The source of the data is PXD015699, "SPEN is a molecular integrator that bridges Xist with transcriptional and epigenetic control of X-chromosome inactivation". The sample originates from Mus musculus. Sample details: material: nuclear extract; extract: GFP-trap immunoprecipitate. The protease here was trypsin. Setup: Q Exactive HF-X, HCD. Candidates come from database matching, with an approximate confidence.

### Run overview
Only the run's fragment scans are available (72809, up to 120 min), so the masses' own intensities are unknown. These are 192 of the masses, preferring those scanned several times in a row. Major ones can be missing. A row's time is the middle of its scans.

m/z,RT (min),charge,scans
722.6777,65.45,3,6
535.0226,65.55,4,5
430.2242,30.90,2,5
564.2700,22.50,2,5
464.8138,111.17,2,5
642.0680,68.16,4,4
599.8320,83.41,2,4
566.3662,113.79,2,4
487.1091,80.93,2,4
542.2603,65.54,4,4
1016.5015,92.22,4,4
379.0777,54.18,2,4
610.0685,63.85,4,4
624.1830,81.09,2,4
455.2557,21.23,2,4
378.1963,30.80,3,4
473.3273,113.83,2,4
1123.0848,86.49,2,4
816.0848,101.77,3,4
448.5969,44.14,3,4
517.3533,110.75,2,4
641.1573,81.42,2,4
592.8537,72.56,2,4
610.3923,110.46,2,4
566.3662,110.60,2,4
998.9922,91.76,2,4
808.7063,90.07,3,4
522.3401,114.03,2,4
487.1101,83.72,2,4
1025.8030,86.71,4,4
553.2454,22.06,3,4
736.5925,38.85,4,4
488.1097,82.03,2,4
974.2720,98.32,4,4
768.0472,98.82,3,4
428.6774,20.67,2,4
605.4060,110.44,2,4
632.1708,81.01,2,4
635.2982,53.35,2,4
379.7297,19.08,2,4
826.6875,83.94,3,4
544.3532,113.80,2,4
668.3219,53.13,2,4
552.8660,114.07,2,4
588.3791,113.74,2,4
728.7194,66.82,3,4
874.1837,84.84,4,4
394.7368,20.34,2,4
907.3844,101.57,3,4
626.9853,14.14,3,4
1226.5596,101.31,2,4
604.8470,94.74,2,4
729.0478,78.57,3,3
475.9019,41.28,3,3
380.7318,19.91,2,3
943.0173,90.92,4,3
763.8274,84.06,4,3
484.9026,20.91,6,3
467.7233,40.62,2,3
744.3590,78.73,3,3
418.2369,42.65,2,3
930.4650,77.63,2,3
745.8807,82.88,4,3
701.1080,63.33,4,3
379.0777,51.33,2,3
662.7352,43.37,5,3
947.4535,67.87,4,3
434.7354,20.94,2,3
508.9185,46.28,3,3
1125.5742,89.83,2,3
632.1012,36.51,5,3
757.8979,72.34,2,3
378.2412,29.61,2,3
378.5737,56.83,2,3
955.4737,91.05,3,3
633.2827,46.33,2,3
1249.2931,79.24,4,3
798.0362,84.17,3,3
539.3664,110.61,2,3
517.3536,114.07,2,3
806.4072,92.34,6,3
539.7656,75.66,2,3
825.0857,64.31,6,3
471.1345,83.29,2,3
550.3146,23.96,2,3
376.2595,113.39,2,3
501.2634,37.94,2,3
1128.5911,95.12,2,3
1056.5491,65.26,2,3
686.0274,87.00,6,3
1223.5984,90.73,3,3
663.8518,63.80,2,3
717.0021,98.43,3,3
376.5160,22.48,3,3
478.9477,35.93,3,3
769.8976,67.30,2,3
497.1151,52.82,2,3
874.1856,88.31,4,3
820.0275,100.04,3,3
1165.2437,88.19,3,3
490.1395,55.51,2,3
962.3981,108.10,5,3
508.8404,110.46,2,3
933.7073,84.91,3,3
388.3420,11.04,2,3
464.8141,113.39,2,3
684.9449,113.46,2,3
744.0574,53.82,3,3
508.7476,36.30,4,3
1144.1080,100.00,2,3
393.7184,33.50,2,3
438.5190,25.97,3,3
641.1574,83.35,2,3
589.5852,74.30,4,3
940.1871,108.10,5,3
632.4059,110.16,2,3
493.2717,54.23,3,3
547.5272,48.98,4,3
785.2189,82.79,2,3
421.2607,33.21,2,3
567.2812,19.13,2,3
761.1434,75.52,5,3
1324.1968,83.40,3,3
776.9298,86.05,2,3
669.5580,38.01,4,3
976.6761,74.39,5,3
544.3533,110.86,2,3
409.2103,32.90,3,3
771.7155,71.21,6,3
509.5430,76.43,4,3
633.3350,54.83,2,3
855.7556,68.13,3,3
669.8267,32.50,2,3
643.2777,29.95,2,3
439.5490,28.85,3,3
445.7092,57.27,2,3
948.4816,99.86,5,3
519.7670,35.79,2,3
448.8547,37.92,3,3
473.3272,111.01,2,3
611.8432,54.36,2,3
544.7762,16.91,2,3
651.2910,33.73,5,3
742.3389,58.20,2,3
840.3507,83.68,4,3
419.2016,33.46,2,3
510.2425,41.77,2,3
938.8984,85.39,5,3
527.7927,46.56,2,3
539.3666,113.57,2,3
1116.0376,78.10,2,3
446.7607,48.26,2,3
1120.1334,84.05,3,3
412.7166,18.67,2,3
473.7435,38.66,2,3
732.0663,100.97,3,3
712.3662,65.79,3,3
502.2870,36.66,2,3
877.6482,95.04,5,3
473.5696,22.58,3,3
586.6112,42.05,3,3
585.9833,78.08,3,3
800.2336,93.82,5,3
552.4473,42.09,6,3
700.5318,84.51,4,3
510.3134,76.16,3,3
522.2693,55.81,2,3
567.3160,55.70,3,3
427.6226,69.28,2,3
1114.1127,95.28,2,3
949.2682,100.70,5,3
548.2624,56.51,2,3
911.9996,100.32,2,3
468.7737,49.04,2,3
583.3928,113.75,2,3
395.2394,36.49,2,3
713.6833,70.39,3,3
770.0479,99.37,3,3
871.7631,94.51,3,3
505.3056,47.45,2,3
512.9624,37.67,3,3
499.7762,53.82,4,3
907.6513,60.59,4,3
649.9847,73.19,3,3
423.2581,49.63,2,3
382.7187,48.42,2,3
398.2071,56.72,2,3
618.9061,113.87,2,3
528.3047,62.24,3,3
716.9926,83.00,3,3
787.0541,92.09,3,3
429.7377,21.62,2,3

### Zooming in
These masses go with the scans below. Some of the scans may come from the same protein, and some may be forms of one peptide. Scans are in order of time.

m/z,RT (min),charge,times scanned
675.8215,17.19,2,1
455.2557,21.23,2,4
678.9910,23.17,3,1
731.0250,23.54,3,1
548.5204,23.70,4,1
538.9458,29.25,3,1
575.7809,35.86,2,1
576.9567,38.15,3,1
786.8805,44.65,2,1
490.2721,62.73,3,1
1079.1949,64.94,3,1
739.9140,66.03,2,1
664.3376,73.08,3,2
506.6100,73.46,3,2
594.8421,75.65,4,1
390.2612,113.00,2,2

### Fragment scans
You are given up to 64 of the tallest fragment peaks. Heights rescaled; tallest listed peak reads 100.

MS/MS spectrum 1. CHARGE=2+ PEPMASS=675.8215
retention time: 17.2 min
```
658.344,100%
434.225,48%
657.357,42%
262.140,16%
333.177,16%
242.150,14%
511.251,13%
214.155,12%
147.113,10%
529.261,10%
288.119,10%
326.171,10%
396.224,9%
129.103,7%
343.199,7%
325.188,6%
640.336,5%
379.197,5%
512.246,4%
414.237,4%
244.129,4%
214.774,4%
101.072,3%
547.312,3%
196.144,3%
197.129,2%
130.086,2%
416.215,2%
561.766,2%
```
Assignments: no ion series assigned
Ranked matches: not identified

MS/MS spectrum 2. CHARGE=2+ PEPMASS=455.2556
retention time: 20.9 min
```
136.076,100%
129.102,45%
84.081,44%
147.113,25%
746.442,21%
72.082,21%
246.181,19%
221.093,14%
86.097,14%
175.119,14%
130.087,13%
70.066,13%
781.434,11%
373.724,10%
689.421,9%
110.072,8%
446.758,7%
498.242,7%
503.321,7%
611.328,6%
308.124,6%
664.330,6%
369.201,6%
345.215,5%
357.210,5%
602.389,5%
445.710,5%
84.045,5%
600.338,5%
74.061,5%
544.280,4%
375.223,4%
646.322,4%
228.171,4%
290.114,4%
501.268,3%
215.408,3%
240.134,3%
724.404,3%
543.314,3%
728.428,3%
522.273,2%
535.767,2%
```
Assignments:
| m/z | ion |
|---|---|
| 72.082 | Imm-V |
| 84.045 | Imm-E-H2O |
| 84.081 | Imm-K-NH3 |
| 129.102 | y1-H2O |
| 130.087 | y1-NH3 |
| 136.076 | Imm-Y |
| 147.113 | y1 |
| 221.093 | b2 |
| 228.171 | y2-H2O |
| 246.181 | y2 |
| 290.114 | b3-H2O |
| 308.124 | b3 |
| 345.215 | y6++ |
| 357.210 | y3-H2O |
| 373.724 | y7++ |
| 375.223 | y3 |
| 503.321 | y4 |
| 602.389 | y5 |
| 646.322 | b6-H2O |
| 664.330 | b6 |
| 689.421 | y6 |
| 728.428 | y7-H2O |
| 746.442 | y7 |
Ranked matches:
* YGSVKEVK: 99%

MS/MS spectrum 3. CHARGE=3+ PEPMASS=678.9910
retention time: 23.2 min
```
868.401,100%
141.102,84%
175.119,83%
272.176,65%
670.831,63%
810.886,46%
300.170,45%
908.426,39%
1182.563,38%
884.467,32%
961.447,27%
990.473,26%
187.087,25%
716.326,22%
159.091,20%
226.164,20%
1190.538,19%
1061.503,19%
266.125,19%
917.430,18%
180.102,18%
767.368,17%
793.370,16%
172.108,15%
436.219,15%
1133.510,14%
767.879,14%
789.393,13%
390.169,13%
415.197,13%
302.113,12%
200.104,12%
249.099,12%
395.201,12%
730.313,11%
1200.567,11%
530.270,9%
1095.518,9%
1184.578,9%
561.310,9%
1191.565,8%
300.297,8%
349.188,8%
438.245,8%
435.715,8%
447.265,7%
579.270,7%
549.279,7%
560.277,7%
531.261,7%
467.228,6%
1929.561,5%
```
Assignments:
| m/z | ion |
|---|---|
| 159.091 | Imm-W |
| 272.176 | a2 |
| 300.170 | b2 |
| 395.201 | y8++ |
| 415.197 | b3 |
| 447.265 | y4 |
| 467.228 | y10++ |
| 531.261 | y12++ |
| 561.310 | y5 |
| 579.270 | y18+++ |
| 767.368 | y16++ |
| 789.393 | y8 |
| 810.886 | y17++ |
| 868.401 | y18++ |
| 961.447 | y19++ |
| 990.473 | y11 |
| 1061.503 | y12 |
| 1190.538 | y13 |
Ranked matches:
* LWDSSQKEAGGSGGNNGSRK: 99%

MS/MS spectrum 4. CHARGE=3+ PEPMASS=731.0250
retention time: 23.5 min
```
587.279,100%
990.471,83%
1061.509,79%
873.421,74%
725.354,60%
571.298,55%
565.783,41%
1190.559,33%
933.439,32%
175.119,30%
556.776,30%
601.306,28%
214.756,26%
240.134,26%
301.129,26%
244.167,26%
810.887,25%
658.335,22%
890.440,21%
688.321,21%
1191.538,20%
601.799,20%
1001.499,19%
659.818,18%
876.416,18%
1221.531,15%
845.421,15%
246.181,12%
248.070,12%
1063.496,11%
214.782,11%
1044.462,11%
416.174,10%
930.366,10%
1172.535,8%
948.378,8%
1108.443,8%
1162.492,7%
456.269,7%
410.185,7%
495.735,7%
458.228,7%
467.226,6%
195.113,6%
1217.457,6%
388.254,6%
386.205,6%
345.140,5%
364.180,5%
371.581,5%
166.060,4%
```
Relative to scan 3, the neutral mass is about 156.10 Da heavier. The peaks in common include scan 3's y10++, y11, y12, y13 and y17++. Shifted by that mass: scan 3's b2 to 456.269 (b3 here), b3 to 571.298 (b4 here).
Assignments:
| m/z | ion |
|---|---|
| 364.180 | b6-H2O++ |
| 386.205 | int(QKE) |
| 456.269 | b3 |
| 458.228 | y10-H2O++ |
| 467.226 | y10++ |
| 495.735 | y11++ |
| 556.776 | b9-H2O++ |
| 565.783 | b9++ |
| 571.298 | b4 |
| 601.306 | b10++ |
| 658.335 | b5 |
| 659.818 | y14++ |
| 725.354 | p-NH3+++ |
| 810.887 | y17++ |
| 845.421 | a7 |
| 873.421 | b7 |
| 876.416 | y9 |
| 933.439 | y10 |
| 990.471 | y11 |
| 1001.499 | b8 |
| 1044.462 | y12-NH3 |
| 1061.509 | y12 |
| 1172.535 | y13-H2O |
| 1190.559 | y13 |
Ranked matches:
* RLWDSSQKEAGGSGGNNGSRK: 90%

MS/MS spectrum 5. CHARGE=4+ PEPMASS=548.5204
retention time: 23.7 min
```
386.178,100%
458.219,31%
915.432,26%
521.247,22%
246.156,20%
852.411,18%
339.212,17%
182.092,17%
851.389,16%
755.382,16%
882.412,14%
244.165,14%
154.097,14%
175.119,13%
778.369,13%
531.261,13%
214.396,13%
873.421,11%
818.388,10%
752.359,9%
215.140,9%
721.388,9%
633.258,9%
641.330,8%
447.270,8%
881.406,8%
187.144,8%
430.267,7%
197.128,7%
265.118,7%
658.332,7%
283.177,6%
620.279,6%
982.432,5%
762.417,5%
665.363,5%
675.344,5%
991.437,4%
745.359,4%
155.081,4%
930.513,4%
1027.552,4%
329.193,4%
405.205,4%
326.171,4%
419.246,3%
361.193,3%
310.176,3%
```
Assignments:
| m/z | ion |
|---|---|
| 447.270 | y4 |
| 458.219 | y10-H2O++ |
| 531.261 | y12++ |
| 658.332 | b5 |
| 675.344 | y6 |
| 745.359 | b6 |
| 873.421 | b7 |
| 915.432 | y10-H2O |
Ranked matches:
* RLWDSSQKEAGGSGGNNGSRK: 90%

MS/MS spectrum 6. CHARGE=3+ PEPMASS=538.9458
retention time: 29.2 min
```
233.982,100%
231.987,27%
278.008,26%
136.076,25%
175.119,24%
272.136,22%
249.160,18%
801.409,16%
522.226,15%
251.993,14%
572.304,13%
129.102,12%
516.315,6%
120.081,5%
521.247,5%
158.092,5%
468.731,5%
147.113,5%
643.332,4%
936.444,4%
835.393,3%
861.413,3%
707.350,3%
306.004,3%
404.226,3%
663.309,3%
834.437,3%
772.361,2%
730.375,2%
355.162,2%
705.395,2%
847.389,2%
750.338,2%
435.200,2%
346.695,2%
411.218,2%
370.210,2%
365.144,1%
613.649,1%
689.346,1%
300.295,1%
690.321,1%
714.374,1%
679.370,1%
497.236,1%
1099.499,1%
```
Assignments:
| m/z | ion |
|---|---|
| 129.102 | y1-H2O |
| 136.076 | Imm-Y |
| 147.113 | y1 |
| 346.695 | b6++ |
| 411.218 | b7++ |
| 468.731 | b8++ |
| 516.315 | y5 |
| 679.370 | y6 |
| 730.375 | y13-H2O++ |
| 936.444 | b8 |
| 1099.499 | b9 |
Ranked matches:
* HRLDLGEDYPSGKK: 90%

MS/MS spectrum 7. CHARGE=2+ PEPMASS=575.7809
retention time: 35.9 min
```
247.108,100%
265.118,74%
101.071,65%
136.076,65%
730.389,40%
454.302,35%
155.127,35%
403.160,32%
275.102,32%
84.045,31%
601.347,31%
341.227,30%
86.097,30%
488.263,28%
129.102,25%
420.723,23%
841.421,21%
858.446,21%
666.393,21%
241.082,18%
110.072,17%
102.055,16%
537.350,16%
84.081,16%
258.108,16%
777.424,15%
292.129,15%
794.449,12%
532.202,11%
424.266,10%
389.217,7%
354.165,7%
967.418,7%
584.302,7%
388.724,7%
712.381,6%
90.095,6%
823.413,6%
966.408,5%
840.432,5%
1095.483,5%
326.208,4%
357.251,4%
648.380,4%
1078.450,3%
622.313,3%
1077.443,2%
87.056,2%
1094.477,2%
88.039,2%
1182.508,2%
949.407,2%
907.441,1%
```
Assignments:
| m/z | ion |
|---|---|
| 84.045 | Imm-E-H2O |
| 86.097 | Imm-L/I |
| 101.071 | Imm-Q |
| 102.055 | a1 |
| 136.076 | Imm-Y |
| 155.127 | y1 |
| 258.108 | int(QE) |
| 265.118 | a2 |
| 275.102 | b2-H2O |
| 292.129 | int(YQ) |
| 341.227 | y3 |
| 403.160 | b3-H2O |
| 420.723 | y7-H2O++ |
| 424.266 | y4-CH4SO |
| 488.263 | y4 |
| 532.202 | b4-H2O |
| 537.350 | y5-CH4SO |
| 601.347 | y5 |
| 666.393 | y6-CH4SO |
| 712.381 | y6-H2O |
| 730.389 | y6 |
| 794.449 | y7-CH4SO |
| 840.432 | y7-H2O |
| 841.421 | y7-NH3 |
| 858.446 | y7 |
Ranked matches:
* EYQELM[Oxidation]SVK[Label:13C(6)15N(2)]: 99%

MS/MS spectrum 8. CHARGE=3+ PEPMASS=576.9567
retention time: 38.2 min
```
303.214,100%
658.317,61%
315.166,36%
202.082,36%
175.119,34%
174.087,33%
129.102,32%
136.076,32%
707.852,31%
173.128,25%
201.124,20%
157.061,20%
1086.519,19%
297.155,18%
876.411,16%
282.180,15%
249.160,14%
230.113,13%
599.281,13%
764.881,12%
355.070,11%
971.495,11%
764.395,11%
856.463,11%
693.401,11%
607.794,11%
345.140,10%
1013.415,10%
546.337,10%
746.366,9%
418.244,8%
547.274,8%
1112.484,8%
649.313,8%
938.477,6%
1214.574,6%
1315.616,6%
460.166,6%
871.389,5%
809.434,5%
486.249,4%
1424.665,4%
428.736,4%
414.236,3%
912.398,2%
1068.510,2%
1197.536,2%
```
Assignments:
| m/z | ion |
|---|---|
| 136.076 | Imm-Y |
| 173.128 | int(SL-CO) |
| 174.087 | a2 |
| 175.119 | y1 |
| 201.124 | int(SL) |
| 202.082 | b2 |
| 230.113 | int(TQ) |
| 297.155 | b3-H2O |
| 303.214 | y2 |
| 315.166 | b3 |
| 345.140 | int(TQD) |
| 414.236 | b4 |
| 418.244 | y3 |
| 428.736 | y6++ |
| 460.166 | int(TQDD) |
| 486.249 | y7++ |
| 546.337 | y4 |
| 599.281 | y9-NH3++ |
| 607.794 | y9++ |
| 649.313 | y10-H2O++ |
| 658.317 | y10++ |
| 693.401 | y5 |
| 707.852 | y11++ |
| 764.395 | y12++ |
| 856.463 | y6 |
| 971.495 | y7 |
| 1068.510 | y8-H2O |
| 1086.519 | y8 |
| 1214.574 | y9 |
| 1315.616 | y10 |
Ranked matches:
* NSLVTQDDYFKDKR: 99%

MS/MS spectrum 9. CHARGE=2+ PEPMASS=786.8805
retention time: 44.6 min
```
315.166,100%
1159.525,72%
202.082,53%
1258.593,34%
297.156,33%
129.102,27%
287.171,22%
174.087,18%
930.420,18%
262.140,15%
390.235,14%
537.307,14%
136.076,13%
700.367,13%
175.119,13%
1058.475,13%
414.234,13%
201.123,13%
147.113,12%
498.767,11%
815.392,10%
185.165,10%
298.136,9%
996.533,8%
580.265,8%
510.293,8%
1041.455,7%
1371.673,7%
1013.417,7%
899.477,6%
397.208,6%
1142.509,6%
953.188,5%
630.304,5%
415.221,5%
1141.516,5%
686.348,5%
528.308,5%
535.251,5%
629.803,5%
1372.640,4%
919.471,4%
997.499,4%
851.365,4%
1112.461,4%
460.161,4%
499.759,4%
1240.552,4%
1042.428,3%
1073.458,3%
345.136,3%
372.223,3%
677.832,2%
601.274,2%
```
Compared with scan 8, the neutral mass is about 156.10 Da lighter. The peaks in common include that scan's b2, b3 and b4. Shifted by that mass: that scan's y2 to 147.113 (y1 here), y3 to 262.140 (y2 here), y4 to 390.235 (y3 here), y5 to 537.307 (y4 here), y6 to 700.367 (y5 here).
Assignments:
| m/z | ion |
|---|---|
| 129.102 | y1-H2O |
| 136.076 | Imm-Y |
| 147.113 | y1 |
| 174.087 | a2 |
| 201.123 | int(SL) |
| 202.082 | b2 |
| 262.140 | y2 |
| 287.171 | a3 |
| 297.156 | b3-H2O |
| 298.136 | b3-NH3 |
| 315.166 | b3 |
| 372.223 | y3-H2O |
| 390.235 | y3 |
| 397.208 | b4-NH3 |
| 414.234 | b4 |
| 537.307 | y4 |
| 580.265 | y9++ |
| 629.803 | y10++ |
| 630.304 | y10++ 13C |
| 677.832 | y11-NH3++ |
| 686.348 | y11++ |
| 700.367 | y5 |
| 815.392 | y6 |
| 930.420 | y7 |
| 1041.455 | y8-NH3 |
| 1058.475 | y8 |
| 1141.516 | y9-H2O |
| 1142.509 | y9-NH3 |
| 1159.525 | y9 |
| 1258.593 | y10 |
| 1371.673 | y11 |
Ranked matches:
* NSLVTQDDYFKDK: 99%

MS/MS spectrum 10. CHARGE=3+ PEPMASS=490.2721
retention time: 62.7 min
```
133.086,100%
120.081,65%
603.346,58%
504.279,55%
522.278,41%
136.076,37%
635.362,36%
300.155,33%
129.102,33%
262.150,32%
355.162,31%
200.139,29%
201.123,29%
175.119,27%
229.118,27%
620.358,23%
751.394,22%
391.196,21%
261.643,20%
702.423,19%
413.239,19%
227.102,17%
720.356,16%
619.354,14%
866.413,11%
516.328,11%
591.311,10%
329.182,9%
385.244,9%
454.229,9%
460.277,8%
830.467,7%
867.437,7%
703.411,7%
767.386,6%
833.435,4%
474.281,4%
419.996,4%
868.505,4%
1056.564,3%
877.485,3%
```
Assignments:
| m/z | ion |
|---|---|
| 175.119 | y1 |
| 201.123 | a2 |
| 229.118 | b2 |
| 262.150 | y2 |
| 300.155 | b3 |
| 355.162 | int(PEQ) |
| 385.244 | a4 |
| 391.196 | y3 |
| 413.239 | b4 |
| 454.229 | int(PEQV) |
| 504.279 | y4 |
| 603.346 | y5 |
| 702.423 | y6 |
| 767.386 | b7 |
| 830.467 | y7 |
| 1056.564 | y9 |
Ranked matches:
* VEALPEQVVLESR: 99%

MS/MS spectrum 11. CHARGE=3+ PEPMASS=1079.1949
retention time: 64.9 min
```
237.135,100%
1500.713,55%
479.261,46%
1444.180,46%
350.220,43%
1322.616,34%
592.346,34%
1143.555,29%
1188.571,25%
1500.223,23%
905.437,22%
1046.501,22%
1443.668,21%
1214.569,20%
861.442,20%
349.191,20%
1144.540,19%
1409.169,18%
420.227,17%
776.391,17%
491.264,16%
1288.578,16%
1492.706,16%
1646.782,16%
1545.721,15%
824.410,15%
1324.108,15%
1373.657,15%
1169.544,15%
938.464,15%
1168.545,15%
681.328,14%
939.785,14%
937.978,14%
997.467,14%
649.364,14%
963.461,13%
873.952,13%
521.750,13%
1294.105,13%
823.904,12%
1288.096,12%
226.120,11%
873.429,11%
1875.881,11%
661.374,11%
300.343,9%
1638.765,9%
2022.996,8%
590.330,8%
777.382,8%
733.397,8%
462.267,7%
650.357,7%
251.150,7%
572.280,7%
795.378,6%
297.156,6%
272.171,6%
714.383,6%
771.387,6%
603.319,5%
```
Assignments:
| m/z | ion |
|---|---|
| 237.135 | b2 |
| 251.150 | int(HI) |
| 349.191 | y3 |
| 350.220 | b3 |
| 420.227 | y4 |
| 479.261 | b4 |
| 491.264 | y5 |
| 521.750 | y10++ |
| 572.280 | y11++ |
| 590.330 | y6 |
| 592.346 | b5 |
| 649.364 | b6 |
| 661.374 | y7 |
| 681.328 | y13++ |
| 776.391 | y8 |
| 795.378 | y15++ |
| 823.904 | b16++ |
| 824.410 | b16++ 13C |
| 861.442 | b8 |
| 873.429 | b17++ |
| 905.437 | y9 |
| 937.978 | b18++ |
| 1143.555 | y11 |
| 1214.569 | y12 |
| 1288.096 | b24++ |
| 1294.105 | y25++ |
| 1322.616 | y26++ |
| 1443.668 | y28++ |
| 1444.180 | b28++ |
| 1500.223 | y29++ |
| 1500.713 | b29-H2O++ |
| 1646.782 | b16 |
Ranked matches:
* VHIEIGPDGRVTGEADVEFATHEDAVAAMAK: 99%

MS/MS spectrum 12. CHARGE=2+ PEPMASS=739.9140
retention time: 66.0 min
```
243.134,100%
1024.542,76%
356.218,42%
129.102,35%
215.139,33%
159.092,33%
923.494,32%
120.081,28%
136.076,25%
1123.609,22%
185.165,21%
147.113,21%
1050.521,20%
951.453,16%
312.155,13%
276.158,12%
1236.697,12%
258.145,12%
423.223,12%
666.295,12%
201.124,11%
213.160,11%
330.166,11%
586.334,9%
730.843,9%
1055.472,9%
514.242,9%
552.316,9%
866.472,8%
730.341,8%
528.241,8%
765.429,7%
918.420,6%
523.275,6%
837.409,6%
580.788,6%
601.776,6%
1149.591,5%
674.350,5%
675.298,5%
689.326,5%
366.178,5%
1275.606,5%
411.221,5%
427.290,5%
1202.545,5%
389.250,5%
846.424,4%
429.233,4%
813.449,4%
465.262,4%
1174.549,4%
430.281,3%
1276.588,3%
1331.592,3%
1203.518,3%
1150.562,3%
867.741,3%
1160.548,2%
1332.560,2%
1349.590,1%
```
Assignments:
| m/z | ion |
|---|---|
| 136.076 | Imm-Y |
| 185.165 | int(LV-CO) |
| 201.124 | int(VT) |
| 213.160 | int(LV) |
| 215.139 | a2 |
| 243.134 | b2 |
| 258.145 | int(VTG) |
| 356.218 | b3 |
| 389.250 | y3 |
| 552.316 | y4 |
| 765.429 | y6 |
| 866.472 | y7 |
| 923.494 | y8 |
| 1024.542 | y9 |
| 1123.609 | y10 |
| 1236.697 | y11 |
Ranked matches:
* LELVTGTNVYITR: 99%
Probably co-isolated: ESLVVNYEDLAAR, charge 2, m/z 739.88; its peaks: b3 330.166, b4 429.233, y6 674.350, y7 837.409, y8 951.453, y9 1050.521, y10 1149.591

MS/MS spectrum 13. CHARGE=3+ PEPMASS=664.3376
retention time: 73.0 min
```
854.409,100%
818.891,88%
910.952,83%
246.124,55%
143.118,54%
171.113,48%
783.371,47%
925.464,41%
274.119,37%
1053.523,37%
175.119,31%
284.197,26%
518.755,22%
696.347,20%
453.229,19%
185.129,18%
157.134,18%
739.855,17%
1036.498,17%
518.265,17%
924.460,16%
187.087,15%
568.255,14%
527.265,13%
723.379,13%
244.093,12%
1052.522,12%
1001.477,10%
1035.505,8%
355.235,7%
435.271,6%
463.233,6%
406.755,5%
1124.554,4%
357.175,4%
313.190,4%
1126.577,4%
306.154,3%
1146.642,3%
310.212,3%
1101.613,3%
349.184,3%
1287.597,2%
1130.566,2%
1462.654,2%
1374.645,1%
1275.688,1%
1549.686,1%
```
Assignments:
| m/z | ion |
|---|---|
| 143.118 | a2 |
| 157.134 | int(LA-CO) |
| 171.113 | b2 |
| 175.119 | y1 |
| 185.129 | int(LA) |
| 284.197 | b3 |
| 349.184 | y3 |
| 355.235 | b4 |
| 696.347 | y11++ |
| 723.379 | y6 |
| 739.855 | y12++ |
| 783.371 | y13++ |
| 818.891 | y14++ |
| 854.409 | y15++ |
| 910.952 | y16++ |
| 1124.554 | y9-NH3 |
| 1374.645 | y11-NH3 |
Ranked matches:
* AVLAASSSYFRDLFNSSR: 99%

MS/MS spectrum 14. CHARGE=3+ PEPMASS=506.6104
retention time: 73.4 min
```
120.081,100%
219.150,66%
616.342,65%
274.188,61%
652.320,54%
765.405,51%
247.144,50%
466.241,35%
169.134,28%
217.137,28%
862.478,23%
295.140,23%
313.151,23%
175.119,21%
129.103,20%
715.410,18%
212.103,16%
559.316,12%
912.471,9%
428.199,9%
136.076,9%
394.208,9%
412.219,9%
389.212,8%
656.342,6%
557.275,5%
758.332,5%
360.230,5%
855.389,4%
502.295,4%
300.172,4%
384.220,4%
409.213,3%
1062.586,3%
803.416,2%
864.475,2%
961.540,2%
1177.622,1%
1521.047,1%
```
Assignments:
| m/z | ion |
|---|---|
| 120.081 | Imm-F |
| 175.119 | y1 |
| 212.103 | int(PN) |
| 217.137 | a2 |
| 274.188 | y2 |
| 295.140 | int(PNT-H2O) |
| 313.151 | int(PNT) |
| 389.212 | y3 |
| 412.219 | int(PNTV) |
| 502.295 | y4 |
| 557.275 | b5 |
| 559.316 | y5 |
| 616.342 | y6 |
| 656.342 | b6 |
| 715.410 | y7 |
| 803.416 | b7 |
| 862.478 | y8 |
| 961.540 | y9 |
| 1062.586 | y10 |
Ranked matches:
* IMPNTVFVGGIDVR: 99%
Probably co-isolated: VFLWGSFR, charge 2, m/z 506.27; its peaks: b2 247.144, b3 360.230, y4 466.241, y5 652.320, y6 765.405, y7 912.471

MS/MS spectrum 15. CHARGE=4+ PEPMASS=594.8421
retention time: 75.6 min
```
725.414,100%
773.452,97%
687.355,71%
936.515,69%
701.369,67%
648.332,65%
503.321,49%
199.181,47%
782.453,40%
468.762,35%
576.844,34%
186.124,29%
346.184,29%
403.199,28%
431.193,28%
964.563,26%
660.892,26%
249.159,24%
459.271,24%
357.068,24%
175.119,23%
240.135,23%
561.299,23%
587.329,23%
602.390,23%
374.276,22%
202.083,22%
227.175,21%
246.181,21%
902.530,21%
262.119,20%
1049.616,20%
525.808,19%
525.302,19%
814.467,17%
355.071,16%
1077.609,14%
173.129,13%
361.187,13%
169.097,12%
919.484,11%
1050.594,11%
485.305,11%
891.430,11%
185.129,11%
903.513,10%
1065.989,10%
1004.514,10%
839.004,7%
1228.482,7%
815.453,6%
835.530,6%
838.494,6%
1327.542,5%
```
Assignments:
| m/z | ion |
|---|---|
| 175.119 | y1 |
| 346.184 | y3 |
| 459.271 | y4 |
| 576.844 | b10++ |
| 587.329 | y5 |
| 660.892 | b12++ |
| 701.369 | y6 |
| 725.414 | b13++ |
| 773.452 | b14-NH3++ |
| 838.494 | b15++ |
Ranked matches:
* IRVRQDLASLPAELINQIGNR: 90%

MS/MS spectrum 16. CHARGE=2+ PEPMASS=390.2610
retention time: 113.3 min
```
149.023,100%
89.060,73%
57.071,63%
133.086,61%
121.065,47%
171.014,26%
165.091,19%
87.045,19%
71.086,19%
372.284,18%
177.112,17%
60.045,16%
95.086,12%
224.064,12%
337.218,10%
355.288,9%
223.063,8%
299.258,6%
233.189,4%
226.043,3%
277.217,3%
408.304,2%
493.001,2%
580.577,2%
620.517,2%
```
Assignments: no ion series assigned
Ranked matches: not identified

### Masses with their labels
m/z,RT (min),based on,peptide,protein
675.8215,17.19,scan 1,unassigned,-
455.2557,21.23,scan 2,YGSVKEVK,Dazl (or a close relative)
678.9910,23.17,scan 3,LWDSSQKEAGGSGGNNGSRK,Nacc1
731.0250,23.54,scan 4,RLWDSSQKEAGGSGGNNGSRK,Nacc1
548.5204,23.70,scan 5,RLWDSSQKEAGGSGGNNGSRK,Nacc1
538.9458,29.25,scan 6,HRLDLGEDYPSGKK,Dhx15
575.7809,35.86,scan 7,EYQELM[Oxidation]SVK[Label:13C(6)15N(2)],-
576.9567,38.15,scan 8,NSLVTQDDYFKDKR,Dazl
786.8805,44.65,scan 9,NSLVTQDDYFKDK,Dazl
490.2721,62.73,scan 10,VEALPEQVVLESR,Nacc1
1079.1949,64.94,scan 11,VHIEIGPDGRVTGEADVEFATHEDAVAAMAK,Hnrnph2
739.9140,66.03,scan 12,LELVTGTNVYITR,Nacc1
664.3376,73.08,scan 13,AVLAASSSYFRDLFNSSR,Nacc1
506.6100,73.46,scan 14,IMPNTVFVGGIDVR,Dazl
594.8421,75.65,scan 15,IRVRQDLASLPAELINQIGNR,Nacc1
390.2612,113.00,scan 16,unassigned,-

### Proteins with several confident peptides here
- Scans 2, 8, 9 and 14: 4 peptides of Deleted in azoospermia-like (Dazl, Q64368). These scans cover residues 37-50, 63-70 and 268-281 of its 298 residues. 1 of the peptides could also come from a close relative.
- Scans 3, 4, 5, 10, 12, 13 and 15: 6 peptides of Nucleus accumbens-associated protein 1 (Nacc1, Q7TSZ8). These scans cover residues 46-63, 183-203, 305-317, 320-340 and 355-367 of its 514 residues.